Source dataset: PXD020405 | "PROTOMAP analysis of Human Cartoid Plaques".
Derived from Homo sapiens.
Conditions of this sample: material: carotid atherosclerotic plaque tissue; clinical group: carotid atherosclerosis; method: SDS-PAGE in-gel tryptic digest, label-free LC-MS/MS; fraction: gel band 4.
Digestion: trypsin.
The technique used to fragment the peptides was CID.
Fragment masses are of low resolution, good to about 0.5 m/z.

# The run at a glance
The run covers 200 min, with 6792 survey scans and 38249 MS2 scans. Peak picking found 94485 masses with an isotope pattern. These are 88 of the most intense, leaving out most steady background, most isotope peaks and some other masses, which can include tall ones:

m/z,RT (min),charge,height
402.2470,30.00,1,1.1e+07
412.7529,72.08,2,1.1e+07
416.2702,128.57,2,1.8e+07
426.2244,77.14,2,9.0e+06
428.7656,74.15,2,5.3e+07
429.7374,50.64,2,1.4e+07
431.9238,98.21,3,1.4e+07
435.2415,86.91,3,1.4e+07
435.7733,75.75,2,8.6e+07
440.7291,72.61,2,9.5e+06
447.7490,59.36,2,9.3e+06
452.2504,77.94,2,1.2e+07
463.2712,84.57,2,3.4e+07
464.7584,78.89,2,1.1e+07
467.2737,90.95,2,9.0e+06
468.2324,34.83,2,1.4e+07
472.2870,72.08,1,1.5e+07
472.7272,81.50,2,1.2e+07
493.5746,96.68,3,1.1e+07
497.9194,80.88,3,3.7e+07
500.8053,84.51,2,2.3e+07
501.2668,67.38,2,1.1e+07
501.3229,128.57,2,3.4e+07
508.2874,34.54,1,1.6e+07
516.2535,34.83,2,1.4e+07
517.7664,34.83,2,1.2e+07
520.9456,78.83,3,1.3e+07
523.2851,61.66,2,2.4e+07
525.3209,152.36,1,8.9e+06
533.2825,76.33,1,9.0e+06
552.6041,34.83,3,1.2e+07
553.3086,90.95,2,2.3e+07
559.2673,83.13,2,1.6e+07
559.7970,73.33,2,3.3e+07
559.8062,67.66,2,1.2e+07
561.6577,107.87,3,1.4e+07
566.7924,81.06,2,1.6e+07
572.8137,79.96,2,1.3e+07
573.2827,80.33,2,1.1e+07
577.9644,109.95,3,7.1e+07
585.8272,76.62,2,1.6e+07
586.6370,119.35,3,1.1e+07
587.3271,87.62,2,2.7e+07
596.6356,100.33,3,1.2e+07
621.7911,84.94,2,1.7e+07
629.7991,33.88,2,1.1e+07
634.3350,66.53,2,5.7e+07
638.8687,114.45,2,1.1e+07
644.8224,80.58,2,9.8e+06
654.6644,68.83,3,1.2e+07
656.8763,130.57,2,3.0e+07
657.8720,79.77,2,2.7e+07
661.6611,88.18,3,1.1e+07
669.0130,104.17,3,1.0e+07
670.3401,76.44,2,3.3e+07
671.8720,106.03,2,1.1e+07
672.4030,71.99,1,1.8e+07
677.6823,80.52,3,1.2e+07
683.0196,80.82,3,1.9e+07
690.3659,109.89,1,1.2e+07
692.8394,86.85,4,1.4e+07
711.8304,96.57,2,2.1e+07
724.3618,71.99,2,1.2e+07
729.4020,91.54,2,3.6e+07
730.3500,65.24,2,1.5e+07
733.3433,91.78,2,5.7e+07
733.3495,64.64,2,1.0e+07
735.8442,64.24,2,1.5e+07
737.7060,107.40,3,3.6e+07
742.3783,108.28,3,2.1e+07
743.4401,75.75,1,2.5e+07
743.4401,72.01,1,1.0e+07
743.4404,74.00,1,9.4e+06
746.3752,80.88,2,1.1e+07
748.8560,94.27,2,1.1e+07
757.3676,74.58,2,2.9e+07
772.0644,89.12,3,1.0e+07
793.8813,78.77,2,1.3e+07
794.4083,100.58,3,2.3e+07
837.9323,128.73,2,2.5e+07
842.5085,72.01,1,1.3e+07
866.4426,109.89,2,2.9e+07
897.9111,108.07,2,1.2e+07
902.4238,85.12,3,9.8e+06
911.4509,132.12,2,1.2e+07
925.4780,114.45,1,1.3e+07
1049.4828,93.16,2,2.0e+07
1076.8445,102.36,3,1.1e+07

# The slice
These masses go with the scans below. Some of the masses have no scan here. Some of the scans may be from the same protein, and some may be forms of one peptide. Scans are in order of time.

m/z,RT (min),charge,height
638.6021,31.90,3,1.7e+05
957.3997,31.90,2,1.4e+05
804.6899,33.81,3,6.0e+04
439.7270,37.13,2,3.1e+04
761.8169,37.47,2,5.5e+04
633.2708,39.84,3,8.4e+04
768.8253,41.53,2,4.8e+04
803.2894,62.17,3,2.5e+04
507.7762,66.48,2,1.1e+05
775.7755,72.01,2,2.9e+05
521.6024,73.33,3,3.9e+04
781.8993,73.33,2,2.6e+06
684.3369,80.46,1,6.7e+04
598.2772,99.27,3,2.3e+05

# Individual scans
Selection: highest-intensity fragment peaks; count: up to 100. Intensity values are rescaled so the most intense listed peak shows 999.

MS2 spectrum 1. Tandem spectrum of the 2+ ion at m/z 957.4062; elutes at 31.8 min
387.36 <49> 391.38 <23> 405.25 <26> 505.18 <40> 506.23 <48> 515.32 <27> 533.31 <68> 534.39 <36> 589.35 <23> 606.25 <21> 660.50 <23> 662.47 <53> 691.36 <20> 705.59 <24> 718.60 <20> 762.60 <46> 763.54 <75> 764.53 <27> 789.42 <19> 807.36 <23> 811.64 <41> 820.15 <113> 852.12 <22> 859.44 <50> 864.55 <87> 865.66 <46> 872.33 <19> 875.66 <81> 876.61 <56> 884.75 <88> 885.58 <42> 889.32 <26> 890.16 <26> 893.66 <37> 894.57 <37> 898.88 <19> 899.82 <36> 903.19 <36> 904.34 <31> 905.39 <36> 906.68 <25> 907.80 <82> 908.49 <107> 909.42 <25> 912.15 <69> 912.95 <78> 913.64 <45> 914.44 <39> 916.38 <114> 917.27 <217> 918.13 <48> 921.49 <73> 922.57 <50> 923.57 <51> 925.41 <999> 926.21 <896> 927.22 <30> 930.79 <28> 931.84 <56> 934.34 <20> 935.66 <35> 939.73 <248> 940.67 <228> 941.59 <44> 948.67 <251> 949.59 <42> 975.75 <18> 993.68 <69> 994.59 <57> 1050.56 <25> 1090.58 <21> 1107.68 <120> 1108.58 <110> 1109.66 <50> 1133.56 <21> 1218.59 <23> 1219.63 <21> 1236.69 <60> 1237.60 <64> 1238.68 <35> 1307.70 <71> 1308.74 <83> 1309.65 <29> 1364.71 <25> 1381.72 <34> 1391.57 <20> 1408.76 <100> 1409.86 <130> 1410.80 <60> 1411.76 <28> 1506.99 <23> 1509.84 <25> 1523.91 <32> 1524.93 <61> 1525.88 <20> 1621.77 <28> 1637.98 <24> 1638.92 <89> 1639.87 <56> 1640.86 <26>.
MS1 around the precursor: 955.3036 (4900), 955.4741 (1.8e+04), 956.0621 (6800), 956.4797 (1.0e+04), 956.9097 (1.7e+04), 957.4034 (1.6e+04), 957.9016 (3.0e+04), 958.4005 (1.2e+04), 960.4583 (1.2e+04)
Best candidate: M[+15.9949]QNDTAENETTEKEEK selected as M+1
Posterior probability: 0.90
Also possible: none close
Protein: Caldesmon (CALD1, Q05682)
Interpreted peaks: 387.36 y3-H2O, 405.25 y3, 589.35 b5-NH3, 606.25 b5, 662.47 y5, 763.54 y6, 764.53 y6 isotope, 789.42 b7-NH3, 864.55 y7, 865.66 y7 isotope, 993.68 y8, 1090.58 y9-NH3, 1107.68 y9, 1133.56 b10-NH3, 1218.59 y10-H2O, 1236.69 y10, 1307.70 y11, 1408.76 y12

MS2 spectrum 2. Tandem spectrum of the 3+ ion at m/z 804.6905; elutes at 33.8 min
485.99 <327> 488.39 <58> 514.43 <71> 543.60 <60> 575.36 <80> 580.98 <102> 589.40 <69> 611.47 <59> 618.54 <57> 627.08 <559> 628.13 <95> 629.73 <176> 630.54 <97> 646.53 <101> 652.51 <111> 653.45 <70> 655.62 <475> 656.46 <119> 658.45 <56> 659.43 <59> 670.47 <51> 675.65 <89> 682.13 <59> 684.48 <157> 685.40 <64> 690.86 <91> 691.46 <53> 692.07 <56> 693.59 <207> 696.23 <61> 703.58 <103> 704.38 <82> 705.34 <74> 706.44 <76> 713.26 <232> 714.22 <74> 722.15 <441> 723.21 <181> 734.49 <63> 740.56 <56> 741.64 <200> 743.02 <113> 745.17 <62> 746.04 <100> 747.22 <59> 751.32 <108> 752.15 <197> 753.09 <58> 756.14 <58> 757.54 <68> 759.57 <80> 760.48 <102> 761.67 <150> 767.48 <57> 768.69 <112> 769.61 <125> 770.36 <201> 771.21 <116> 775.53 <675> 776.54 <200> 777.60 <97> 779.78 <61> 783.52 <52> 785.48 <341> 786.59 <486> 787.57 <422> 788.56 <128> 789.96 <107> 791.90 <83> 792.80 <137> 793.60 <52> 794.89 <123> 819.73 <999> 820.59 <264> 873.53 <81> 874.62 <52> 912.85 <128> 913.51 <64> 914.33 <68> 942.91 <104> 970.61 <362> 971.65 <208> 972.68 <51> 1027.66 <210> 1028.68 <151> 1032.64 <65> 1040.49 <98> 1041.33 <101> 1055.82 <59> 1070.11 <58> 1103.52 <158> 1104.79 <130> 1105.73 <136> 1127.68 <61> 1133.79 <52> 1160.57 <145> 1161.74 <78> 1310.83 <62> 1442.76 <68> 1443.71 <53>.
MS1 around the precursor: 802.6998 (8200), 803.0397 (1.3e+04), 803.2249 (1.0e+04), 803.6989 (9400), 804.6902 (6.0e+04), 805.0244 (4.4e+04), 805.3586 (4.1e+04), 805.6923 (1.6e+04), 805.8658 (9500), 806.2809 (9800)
Best candidate: GESGNKGEP[+15.9949]GSAGP[+15.9949]QGPP[+15.9949]GPSGEEGK
Posterior probability: 0.70
Also possible: none close
Protein: Collagen alpha-2(I) chain (COL1A2, P08123), if the peptide is right
Interpreted peaks: 485.99 y10²⁺, 629.73 b14²⁺, 684.48 b15-H2O²⁺, 693.59 b15²⁺, 722.15 b16²⁺, 760.48 y8, 770.36 b17²⁺, 873.53 y9, 874.62 y9 isotope, 970.61 y10, 971.65 y10 isotope, 1027.66 y11, 1028.68 y11 isotope, 1040.49 b23²⁺, 1041.33 y22²⁺, 1070.11 y23²⁺, 1442.76 b16, 1443.71 b16 isotope

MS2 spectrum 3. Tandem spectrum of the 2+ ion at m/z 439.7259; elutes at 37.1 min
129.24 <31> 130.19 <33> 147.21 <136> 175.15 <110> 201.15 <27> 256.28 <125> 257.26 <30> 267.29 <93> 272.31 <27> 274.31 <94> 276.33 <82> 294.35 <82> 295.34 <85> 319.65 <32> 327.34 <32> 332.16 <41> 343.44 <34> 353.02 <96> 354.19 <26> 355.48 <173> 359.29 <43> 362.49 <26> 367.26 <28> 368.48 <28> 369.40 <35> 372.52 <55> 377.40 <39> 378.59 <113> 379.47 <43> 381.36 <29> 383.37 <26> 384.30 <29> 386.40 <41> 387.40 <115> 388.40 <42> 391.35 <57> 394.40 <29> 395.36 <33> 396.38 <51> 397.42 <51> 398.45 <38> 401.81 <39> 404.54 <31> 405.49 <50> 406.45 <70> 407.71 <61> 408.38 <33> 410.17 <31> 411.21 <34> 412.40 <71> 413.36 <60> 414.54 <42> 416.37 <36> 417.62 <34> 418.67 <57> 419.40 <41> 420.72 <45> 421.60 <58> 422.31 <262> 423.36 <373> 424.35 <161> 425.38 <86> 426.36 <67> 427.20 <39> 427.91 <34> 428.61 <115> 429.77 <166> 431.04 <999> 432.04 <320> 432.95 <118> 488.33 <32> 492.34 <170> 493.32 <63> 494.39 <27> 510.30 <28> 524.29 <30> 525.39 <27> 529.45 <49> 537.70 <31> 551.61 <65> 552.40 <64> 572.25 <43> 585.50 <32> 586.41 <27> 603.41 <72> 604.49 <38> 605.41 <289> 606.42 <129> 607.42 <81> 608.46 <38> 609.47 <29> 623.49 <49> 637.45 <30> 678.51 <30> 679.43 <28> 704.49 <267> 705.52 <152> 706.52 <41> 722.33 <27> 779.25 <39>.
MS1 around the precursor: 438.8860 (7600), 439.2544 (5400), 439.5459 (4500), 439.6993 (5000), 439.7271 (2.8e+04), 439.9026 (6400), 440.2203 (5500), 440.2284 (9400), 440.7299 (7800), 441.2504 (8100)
Best candidate: SSVLTN[+0.9840]EK
Posterior probability: 0.99
Also possible: none close
Protein: Sorbin and SH3 domain-containing protein 1 (SORBS1, Q9BX66)
Interpreted peaks: 129.24 y1-H2O, 130.19 y1-NH3, 147.21 y1 or a2, 175.15 b2, 256.28 b3-H2O, 274.31 b3, 276.33 y2, 353.02 y6²⁺, 387.40 b4, 388.40 b4 isotope, 391.35 y3, 431.04 prec-H2O²⁺, 488.33 b5, 492.34 y4, 493.32 y4 isotope, 603.41 b6, 605.41 y5, 606.42 y5 isotope, 704.49 y6, 705.52 y6 isotope

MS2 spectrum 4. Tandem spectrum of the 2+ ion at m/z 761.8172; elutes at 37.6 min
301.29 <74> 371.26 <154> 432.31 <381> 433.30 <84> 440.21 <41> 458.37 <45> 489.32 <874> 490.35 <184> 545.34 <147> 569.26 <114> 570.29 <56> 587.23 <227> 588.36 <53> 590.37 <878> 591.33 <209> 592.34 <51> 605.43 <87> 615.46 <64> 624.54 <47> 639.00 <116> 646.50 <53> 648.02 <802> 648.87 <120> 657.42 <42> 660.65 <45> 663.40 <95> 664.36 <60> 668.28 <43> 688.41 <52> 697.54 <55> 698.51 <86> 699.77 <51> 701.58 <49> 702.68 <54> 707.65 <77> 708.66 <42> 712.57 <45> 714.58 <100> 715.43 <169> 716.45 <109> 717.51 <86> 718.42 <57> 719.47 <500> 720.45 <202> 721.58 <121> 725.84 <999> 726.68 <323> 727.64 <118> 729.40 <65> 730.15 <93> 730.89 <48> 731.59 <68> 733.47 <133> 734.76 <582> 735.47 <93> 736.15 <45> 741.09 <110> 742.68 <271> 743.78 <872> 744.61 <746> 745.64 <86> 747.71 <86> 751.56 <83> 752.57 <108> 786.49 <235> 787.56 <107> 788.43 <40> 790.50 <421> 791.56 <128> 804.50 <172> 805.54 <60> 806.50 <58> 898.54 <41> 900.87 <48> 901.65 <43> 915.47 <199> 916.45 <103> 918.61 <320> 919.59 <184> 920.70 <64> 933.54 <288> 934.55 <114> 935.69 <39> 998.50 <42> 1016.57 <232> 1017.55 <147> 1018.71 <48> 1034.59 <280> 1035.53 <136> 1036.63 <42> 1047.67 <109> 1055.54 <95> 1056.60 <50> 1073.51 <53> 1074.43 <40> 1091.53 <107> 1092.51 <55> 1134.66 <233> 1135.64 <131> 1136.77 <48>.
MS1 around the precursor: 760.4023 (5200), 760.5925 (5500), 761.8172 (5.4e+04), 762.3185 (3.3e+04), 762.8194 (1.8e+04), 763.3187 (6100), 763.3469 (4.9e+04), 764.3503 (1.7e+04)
Best candidate: EVC[+57.0215]SEQAETGPC[+57.0215]R
Posterior probability: 0.99
Also possible: none close
Protein: Amyloid-beta precursor protein (APP, P05067)
Interpreted peaks: 371.26 b3-H2O, 432.31 y3, 433.30 y3 isotope, 458.37 b4-H2O, 489.32 y4, 490.35 y4 isotope, 590.37 y5, 591.33 y5 isotope, 605.43 b5, 648.02 y11²⁺, 697.54 y12²⁺, 715.43 b6-H2O, 719.47 y6, 720.45 y6 isotope, 733.47 b6, 786.49 b7-H2O, 787.56 b7-H2O isotope, 790.50 y7, 791.56 y7 isotope, 804.50 b7, 805.54 b7 isotope, 915.47 b8-H2O, 918.61 y8, 919.59 y8 isotope, 933.54 b8, 934.55 b8 isotope, 1016.57 b9-H2O, 1034.59 b9, 1035.53 b9 isotope, 1047.67 y9, 1073.51 b10-H2O, 1074.43 b10-H2O isotope, 1091.53 b10, 1092.51 b10 isotope, 1134.66 y10, 1135.64 y10 isotope

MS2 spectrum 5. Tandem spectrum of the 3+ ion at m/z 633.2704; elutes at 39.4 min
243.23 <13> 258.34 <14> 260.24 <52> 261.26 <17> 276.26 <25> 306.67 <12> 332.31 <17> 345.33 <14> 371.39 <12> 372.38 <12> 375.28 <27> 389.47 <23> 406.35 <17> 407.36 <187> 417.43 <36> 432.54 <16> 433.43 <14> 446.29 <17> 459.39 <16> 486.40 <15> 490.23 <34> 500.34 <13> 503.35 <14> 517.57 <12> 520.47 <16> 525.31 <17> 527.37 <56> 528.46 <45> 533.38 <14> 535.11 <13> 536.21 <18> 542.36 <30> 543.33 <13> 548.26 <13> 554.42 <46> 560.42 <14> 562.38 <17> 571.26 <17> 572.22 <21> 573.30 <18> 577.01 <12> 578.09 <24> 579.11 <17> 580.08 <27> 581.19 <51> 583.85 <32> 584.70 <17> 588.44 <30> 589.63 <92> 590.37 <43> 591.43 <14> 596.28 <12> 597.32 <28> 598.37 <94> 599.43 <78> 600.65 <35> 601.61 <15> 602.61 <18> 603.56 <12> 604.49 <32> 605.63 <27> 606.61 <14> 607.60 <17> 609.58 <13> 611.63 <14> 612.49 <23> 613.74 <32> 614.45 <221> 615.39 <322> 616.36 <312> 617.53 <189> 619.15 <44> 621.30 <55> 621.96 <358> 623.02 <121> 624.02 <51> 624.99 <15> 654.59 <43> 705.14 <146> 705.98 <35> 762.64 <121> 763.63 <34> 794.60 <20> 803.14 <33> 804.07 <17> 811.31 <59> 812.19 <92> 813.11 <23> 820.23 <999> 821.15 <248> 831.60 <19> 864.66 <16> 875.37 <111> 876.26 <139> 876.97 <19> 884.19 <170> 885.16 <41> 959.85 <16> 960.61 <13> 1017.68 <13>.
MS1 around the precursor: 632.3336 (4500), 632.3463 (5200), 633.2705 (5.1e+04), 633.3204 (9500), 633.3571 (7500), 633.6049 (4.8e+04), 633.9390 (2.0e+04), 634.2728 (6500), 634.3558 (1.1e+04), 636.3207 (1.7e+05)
Best candidate: MQEQEETM[+15.9949]WRQEEK
Posterior probability: 0.90
Also possible: none close
Protein: Golgin subfamily A member 6-like protein 6 (GOLGA6L6, A8MZA4)
Interpreted peaks: 260.24 b2, 276.26 y2, 589.63 y13³⁺, 812.19 b12²⁺, 820.23 y12²⁺, 875.37 y6, 876.26 b7 or b13²⁺, 884.19 y13²⁺

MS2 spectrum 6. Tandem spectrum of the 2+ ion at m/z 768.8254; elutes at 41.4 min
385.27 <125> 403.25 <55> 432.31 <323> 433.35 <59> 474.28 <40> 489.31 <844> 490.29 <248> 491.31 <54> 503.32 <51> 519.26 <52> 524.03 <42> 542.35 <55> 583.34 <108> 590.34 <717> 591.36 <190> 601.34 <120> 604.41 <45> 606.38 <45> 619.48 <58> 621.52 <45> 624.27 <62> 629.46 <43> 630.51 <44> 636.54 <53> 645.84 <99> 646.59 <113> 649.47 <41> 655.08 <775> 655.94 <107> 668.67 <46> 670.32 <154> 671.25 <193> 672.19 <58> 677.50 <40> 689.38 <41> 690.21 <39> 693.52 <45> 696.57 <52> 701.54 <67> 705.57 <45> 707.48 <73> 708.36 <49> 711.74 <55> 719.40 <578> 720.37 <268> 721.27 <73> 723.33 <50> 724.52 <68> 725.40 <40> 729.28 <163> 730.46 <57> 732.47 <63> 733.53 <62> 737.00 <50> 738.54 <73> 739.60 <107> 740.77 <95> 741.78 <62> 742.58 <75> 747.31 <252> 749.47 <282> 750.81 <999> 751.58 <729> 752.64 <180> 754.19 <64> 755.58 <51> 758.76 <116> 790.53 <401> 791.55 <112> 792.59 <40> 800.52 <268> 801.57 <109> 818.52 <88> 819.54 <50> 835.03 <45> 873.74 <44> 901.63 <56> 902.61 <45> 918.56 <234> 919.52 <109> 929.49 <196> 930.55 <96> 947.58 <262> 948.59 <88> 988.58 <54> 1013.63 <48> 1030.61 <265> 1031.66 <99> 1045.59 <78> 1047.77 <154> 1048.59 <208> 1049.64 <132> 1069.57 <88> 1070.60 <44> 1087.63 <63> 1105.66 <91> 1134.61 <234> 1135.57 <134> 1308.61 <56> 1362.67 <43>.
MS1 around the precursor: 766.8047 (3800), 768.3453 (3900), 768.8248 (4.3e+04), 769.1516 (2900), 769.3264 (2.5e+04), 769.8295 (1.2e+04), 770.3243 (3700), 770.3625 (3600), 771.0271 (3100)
Relative to scan 4, the neutral mass is about 14.02 Da heavier. Recurring here: scan 4's y3, y4, y5, y6, y7, y8 and y10. Shifted by that mass: that scan's b5 to 619.48, b6 to 747.31, b7 to 818.52, b8 to 947.58, b9 to 1048.59.
Best candidate: EVC[+71.0371]SEQAETGPC[+57.0215]R
Posterior probability: 0.90
Also possible: none close
Protein: Amyloid-beta precursor protein (APP, P05067)
Interpreted peaks: 385.27 b3-H2O, 403.25 b3, 432.31 y3, 433.35 y3 isotope, 489.31 y4, 490.29 b4, 491.31 b4 isotope, 590.34 y5, 601.34 b5-H2O, 619.48 b5, 655.08 y11²⁺, 719.40 y6, 720.37 y6 isotope, 747.31 b6, 790.53 y7, 791.55 y7 isotope, 800.52 b7-H2O, 801.57 b7-H2O isotope, 818.52 b7, 819.54 b7 isotope, 918.56 y8, 919.52 y8 isotope, 929.49 b8-H2O, 930.55 b8-H2O isotope, 947.58 b8, 948.59 b8 isotope, 1030.61 b9-H2O or y9-NH3, 1048.59 b9, 1049.64 b9 isotope, 1087.63 b10-H2O, 1105.66 b10, 1134.61 y10, 1135.57 y10 isotope, 1308.61 y11, 1362.67 b12

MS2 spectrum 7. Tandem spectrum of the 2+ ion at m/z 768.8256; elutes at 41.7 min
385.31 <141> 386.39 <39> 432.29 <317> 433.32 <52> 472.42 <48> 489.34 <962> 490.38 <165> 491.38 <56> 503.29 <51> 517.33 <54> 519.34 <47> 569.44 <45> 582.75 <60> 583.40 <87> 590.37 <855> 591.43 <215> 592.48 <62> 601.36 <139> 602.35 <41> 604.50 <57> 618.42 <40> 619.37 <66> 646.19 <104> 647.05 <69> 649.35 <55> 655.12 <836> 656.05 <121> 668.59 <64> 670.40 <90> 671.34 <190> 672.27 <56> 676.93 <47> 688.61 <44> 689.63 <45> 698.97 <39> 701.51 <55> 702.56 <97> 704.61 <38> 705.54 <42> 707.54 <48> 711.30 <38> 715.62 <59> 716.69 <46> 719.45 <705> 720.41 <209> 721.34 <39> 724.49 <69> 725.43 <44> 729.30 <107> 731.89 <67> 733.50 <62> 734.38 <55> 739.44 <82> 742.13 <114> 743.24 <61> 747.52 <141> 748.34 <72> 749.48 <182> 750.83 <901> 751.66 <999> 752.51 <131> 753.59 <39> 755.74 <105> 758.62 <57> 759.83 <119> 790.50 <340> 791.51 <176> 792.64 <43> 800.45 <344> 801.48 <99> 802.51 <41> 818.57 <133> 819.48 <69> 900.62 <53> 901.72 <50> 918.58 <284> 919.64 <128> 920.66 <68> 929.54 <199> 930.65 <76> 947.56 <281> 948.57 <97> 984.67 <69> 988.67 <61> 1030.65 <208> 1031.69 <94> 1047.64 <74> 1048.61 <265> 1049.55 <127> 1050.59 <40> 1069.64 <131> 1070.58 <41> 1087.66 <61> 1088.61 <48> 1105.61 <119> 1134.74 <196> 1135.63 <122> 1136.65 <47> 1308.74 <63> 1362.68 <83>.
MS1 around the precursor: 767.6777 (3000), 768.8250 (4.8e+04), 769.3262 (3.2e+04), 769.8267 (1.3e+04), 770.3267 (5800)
The same precursor as scan 6 and at about the same time. Shared peaks include scan 6's y4, y5, y6, y7, y8, y10, y11 and y11²⁺.
Best candidate: EVC[+71.0371]SEQAETGPC[+57.0215]R
Posterior probability: 0.90
Also possible: none close
Protein: Amyloid-beta precursor protein (APP, P05067)
Interpreted peaks: 385.31 b3-H2O, 386.39 b3-H2O isotope, 432.29 y3, 433.32 y3 isotope, 489.34 y4, 490.38 b4, 491.38 b4 isotope, 590.37 y5, 601.36 b5-H2O, 602.35 b5-H2O isotope, 619.37 b5, 655.12 y11²⁺, 701.51 y6-H2O, 719.45 y6, 720.41 y6 isotope, 747.52 b6, 748.34 b6 isotope, 759.83 prec-H2O²⁺, 790.50 y7, 791.51 y7 isotope, 800.45 b7-H2O, 818.57 b7, 819.48 b7 isotope, 900.62 y8-H2O, 918.58 y8, 919.64 y8 isotope, 929.54 b8-H2O, 947.56 b8, 948.57 b8 isotope, 1030.65 b9-H2O or y9-NH3, 1047.64 y9, 1048.61 b9, 1049.55 b9 isotope, 1087.66 b10-H2O, 1105.61 b10, 1134.74 y10, 1135.63 y10 isotope, 1308.74 y11, 1362.68 b12

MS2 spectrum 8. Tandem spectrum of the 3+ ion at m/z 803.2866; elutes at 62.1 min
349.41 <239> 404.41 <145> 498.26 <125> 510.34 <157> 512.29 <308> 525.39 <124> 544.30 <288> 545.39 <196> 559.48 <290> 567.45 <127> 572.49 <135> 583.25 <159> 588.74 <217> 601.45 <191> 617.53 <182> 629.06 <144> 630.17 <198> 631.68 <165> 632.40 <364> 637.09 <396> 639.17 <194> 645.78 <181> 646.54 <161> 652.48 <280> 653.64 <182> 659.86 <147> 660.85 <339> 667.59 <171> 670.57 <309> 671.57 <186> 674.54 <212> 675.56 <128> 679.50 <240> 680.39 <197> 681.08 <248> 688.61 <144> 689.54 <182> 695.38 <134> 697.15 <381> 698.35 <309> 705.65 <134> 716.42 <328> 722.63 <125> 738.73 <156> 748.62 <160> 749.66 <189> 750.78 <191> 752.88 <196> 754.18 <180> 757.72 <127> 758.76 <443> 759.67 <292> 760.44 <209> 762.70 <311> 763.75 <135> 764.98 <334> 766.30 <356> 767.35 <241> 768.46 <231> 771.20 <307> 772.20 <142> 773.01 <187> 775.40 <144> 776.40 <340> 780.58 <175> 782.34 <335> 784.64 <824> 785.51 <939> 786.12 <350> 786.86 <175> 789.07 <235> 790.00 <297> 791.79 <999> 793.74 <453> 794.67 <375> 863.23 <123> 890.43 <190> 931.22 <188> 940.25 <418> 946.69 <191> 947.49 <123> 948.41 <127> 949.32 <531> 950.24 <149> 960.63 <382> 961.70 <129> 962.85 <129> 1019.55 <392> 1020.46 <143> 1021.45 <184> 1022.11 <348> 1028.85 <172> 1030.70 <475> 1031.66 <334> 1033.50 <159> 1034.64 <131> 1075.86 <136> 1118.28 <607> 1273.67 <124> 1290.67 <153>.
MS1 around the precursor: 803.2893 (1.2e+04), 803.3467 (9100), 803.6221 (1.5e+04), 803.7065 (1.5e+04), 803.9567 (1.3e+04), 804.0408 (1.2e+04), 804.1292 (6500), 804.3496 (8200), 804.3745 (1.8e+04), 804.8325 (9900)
Best candidate: HC[+57.0215]EC[+57.0215]STDEVNSEDM[+15.9949]DAYC[+57.0215]R[+14.0157]
Posterior probability: 0.70
Also possible: HC[+57.0215]EC[+57.0215]STDEVNSEDM[+15.9949]D[+14.0157]AYC[+57.0215]R, 0.15
Protein: Integrin beta-1 (ITGB1, P05556)
Interpreted peaks for the leading candidate: 349.41 y2, 510.34 b8²⁺, 512.29 y3, 583.25 y4, 695.38 y11²⁺, 775.40 b6, 782.34 b13²⁺, 890.43 b7, 960.63 y7, 961.70 y7 isotope, 1019.55 b8, 1020.46 b8 isotope, 1030.70 b17²⁺, 1290.67 y10

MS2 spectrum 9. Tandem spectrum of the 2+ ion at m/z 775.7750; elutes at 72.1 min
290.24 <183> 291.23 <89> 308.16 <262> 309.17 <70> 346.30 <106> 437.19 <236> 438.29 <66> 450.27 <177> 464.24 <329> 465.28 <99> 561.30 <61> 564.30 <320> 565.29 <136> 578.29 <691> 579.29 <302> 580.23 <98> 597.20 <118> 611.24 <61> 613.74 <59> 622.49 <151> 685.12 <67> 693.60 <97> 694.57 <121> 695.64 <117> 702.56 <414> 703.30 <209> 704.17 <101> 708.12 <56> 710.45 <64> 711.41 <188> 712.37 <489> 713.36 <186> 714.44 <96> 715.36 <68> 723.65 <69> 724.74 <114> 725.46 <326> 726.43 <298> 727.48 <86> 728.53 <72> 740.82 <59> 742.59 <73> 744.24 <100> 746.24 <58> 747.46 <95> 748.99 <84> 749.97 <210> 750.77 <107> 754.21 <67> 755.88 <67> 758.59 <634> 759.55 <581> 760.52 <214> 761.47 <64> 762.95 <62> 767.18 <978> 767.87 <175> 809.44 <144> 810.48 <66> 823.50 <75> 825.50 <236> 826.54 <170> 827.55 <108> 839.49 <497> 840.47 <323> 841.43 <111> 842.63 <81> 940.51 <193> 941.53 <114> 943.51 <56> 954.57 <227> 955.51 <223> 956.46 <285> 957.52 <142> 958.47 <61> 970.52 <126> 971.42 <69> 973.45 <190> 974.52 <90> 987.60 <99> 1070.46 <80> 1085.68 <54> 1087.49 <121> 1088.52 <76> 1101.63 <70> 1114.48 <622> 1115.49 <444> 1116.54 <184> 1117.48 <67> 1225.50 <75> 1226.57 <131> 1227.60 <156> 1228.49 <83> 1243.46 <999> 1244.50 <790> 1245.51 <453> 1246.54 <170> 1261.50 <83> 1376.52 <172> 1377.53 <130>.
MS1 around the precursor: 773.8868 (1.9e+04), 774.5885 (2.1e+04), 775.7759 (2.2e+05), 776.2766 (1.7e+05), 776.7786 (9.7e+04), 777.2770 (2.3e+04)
Best candidate: FC[+57.0215]EC[+57.0215]DNFNC[+71.0371]DR
Posterior probability: 0.90
Also possible: none close
Protein: Integrin beta-1 (ITGB1, P05556)
Interpreted peaks: 290.24 y2, 308.16 b2, 437.19 b3, 438.29 b3 isotope, 464.24 y3, 465.28 y3 isotope, 561.30 y4-NH3, 578.29 y4, 579.29 y4 isotope, 597.20 b4, 622.49 y9²⁺, 702.56 y10²⁺, 712.37 b5, 713.36 b5 isotope, 725.46 y5, 767.18 prec-H2O²⁺, 839.49 y6, 840.47 y6 isotope, 954.57 y7, 973.45 b7, 974.52 b7 isotope, 1070.46 b8-NH3, 1087.49 b8, 1088.52 b8 isotope, 1114.48 y8, 1115.49 y8 isotope, 1225.50 y9-H2O, 1243.46 y9, 1244.50 y9 isotope, 1261.50 b9, 1376.52 b10, 1377.53 b10 isotope

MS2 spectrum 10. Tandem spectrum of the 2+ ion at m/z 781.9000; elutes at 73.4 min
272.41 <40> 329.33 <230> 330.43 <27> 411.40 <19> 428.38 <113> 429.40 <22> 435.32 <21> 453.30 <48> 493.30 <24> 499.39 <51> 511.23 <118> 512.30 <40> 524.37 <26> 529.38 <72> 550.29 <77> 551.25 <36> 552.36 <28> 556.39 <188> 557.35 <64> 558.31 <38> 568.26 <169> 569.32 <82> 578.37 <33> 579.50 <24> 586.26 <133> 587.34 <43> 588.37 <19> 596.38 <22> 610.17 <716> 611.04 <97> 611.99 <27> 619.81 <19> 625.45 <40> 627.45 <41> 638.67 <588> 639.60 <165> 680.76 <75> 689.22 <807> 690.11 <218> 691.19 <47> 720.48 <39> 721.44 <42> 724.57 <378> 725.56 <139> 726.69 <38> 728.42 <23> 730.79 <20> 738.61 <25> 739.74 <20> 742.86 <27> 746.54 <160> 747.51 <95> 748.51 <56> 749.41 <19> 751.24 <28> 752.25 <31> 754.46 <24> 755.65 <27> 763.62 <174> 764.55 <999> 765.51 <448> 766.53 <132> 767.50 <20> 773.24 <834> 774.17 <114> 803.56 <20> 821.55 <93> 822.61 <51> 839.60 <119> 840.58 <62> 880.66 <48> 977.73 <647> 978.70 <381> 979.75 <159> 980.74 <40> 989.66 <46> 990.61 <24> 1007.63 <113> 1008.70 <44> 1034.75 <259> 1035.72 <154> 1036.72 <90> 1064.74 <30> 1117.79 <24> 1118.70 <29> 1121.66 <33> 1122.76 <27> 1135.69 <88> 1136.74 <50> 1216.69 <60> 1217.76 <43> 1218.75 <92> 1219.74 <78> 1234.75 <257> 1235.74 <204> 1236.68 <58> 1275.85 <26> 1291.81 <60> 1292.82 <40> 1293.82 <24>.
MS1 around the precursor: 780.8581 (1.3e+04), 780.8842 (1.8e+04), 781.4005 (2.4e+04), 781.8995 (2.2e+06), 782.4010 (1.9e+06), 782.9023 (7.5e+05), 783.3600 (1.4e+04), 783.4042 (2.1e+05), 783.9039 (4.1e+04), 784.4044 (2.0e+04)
Best candidate: GETGPSGPVGPAGAVGPR
Posterior probability: 0.99
Also possible: none close
Protein: Collagen alpha-2(I) chain (COL1A2, P08123)
Interpreted peaks: 272.41 y2, 329.33 y3, 411.40 y4-NH3, 428.38 y4, 429.40 y4 isotope, 499.39 y5, 511.23 b6-H2O, 512.30 b6-H2O isotope, 529.38 b6, 556.39 y6, 557.35 y6 isotope, 568.26 b7-H2O, 569.32 b7-H2O isotope, 586.26 b7, 587.34 b7 isotope, 610.17 y14²⁺, 627.45 y7, 638.67 y15²⁺, 689.22 y16²⁺, 724.57 y8, 725.56 y8 isotope, 754.46 a9, 764.55 y9-NH3 or b9-H2O, 773.24 prec-H2O²⁺, 821.55 b10-H2O, 822.61 b10-H2O isotope, 839.60 b10, 840.58 b10 isotope, 880.66 y10, 977.73 y11, 978.70 y11 isotope, 989.66 b12-H2O, 990.61 b12-H2O isotope, 1007.63 b12, 1008.70 b12 isotope, 1034.75 y12, 1035.72 y12 isotope, 1064.74 b13, 1121.66 y13, 1122.76 y13 isotope, 1135.69 b14, 1136.74 b14 isotope, 1216.69 b15-H2O, 1217.76 b15-H2O isotope, 1218.75 y14, 1219.74 y14 isotope, 1234.75 b15, 1235.74 b15 isotope, 1275.85 y15, 1291.81 b16, 1292.82 b16 isotope

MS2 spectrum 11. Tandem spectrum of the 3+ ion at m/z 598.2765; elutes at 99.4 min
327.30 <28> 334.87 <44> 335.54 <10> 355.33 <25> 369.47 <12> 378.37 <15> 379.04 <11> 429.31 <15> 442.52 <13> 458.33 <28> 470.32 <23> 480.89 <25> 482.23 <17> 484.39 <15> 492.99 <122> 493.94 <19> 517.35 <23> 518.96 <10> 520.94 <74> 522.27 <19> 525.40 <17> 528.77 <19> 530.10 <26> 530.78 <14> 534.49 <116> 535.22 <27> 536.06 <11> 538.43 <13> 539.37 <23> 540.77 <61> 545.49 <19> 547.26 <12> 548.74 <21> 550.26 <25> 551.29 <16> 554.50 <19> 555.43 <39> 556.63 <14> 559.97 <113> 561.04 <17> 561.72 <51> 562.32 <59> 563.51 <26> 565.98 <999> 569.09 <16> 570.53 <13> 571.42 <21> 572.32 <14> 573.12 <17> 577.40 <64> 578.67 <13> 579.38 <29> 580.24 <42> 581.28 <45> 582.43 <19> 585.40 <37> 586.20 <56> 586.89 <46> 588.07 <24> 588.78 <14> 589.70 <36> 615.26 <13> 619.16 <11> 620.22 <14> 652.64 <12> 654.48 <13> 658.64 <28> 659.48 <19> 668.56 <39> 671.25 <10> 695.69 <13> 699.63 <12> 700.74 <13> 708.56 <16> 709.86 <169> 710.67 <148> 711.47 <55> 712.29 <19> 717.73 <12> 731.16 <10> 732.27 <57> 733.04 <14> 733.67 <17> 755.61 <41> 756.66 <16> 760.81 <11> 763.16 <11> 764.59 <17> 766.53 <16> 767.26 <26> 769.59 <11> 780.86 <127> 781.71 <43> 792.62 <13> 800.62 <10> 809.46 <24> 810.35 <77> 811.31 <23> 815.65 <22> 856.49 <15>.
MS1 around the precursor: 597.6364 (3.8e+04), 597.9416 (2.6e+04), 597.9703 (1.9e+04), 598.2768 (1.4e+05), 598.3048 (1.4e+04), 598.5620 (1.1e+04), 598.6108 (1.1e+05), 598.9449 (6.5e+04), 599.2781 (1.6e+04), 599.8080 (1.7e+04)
Best candidate: YS[+79.9663]FSEDTKSPLSVPR
Posterior probability: 0.90
Also possible: YSFS[+79.9663]EDTKSPLSVPR, 0.05
Protein: Sorbin and SH3 domain-containing protein 1 (SORBS1, Q9BX66)
Interpreted peaks for the leading candidate: 458.33 y4, 492.99 y9²⁺, 565.98 prec-H3PO4³⁺, 571.42 y5

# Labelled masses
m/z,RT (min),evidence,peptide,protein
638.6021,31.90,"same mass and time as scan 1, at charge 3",M[+15.9949]QNDTAENETTEKEEK selected as M+1,CALD1
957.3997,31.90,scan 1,M[+15.9949]QNDTAENETTEKEEK selected as M+1,CALD1
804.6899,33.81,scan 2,GESGNKGEP[+15.9949]GSAGP[+15.9949]QGPP[+15.9949]GPSGEEGK (uncertain),"COL1A2, if the peptide is right"
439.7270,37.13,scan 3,SSVLTN[+0.9840]EK,SORBS1
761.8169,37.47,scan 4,EVC[+57.0215]SEQAETGPC[+57.0215]R,APP
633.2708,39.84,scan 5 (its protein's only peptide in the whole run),MQEQEETM[+15.9949]WRQEEK,GOLGA6L6 (rests on one peptide)
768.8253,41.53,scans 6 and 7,EVC[+71.0371]SEQAETGPC[+57.0215]R,APP
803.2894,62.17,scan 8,HC[+57.0215]EC[+57.0215]STDEVNSEDM[+15.9949]DAYC[+57.0215]R[+14.0157] (site uncertain),ITGB1
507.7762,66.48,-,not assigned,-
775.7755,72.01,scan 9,FC[+57.0215]EC[+57.0215]DNFNC[+71.0371]DR,ITGB1
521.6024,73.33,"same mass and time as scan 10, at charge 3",GETGPSGPVGPAGAVGPR,COL1A2
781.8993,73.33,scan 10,GETGPSGPVGPAGAVGPR,COL1A2
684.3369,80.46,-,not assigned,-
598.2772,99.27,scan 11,YS[+79.9663]FSEDTKSPLSVPR (site uncertain),SORBS1

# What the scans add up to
- Scans 3 and 11: 2 peptides of Sorbin and SH3 domain-containing protein 1 (SORBS1, Q9BX66). These scans cover residues 464-478 and 543-550 of its 1292 residues.
- Scans 8 and 9: 2 peptides of Integrin beta-1 (ITGB1, P05556). These scans cover residues 499-517 and 552-562 of its 798 residues.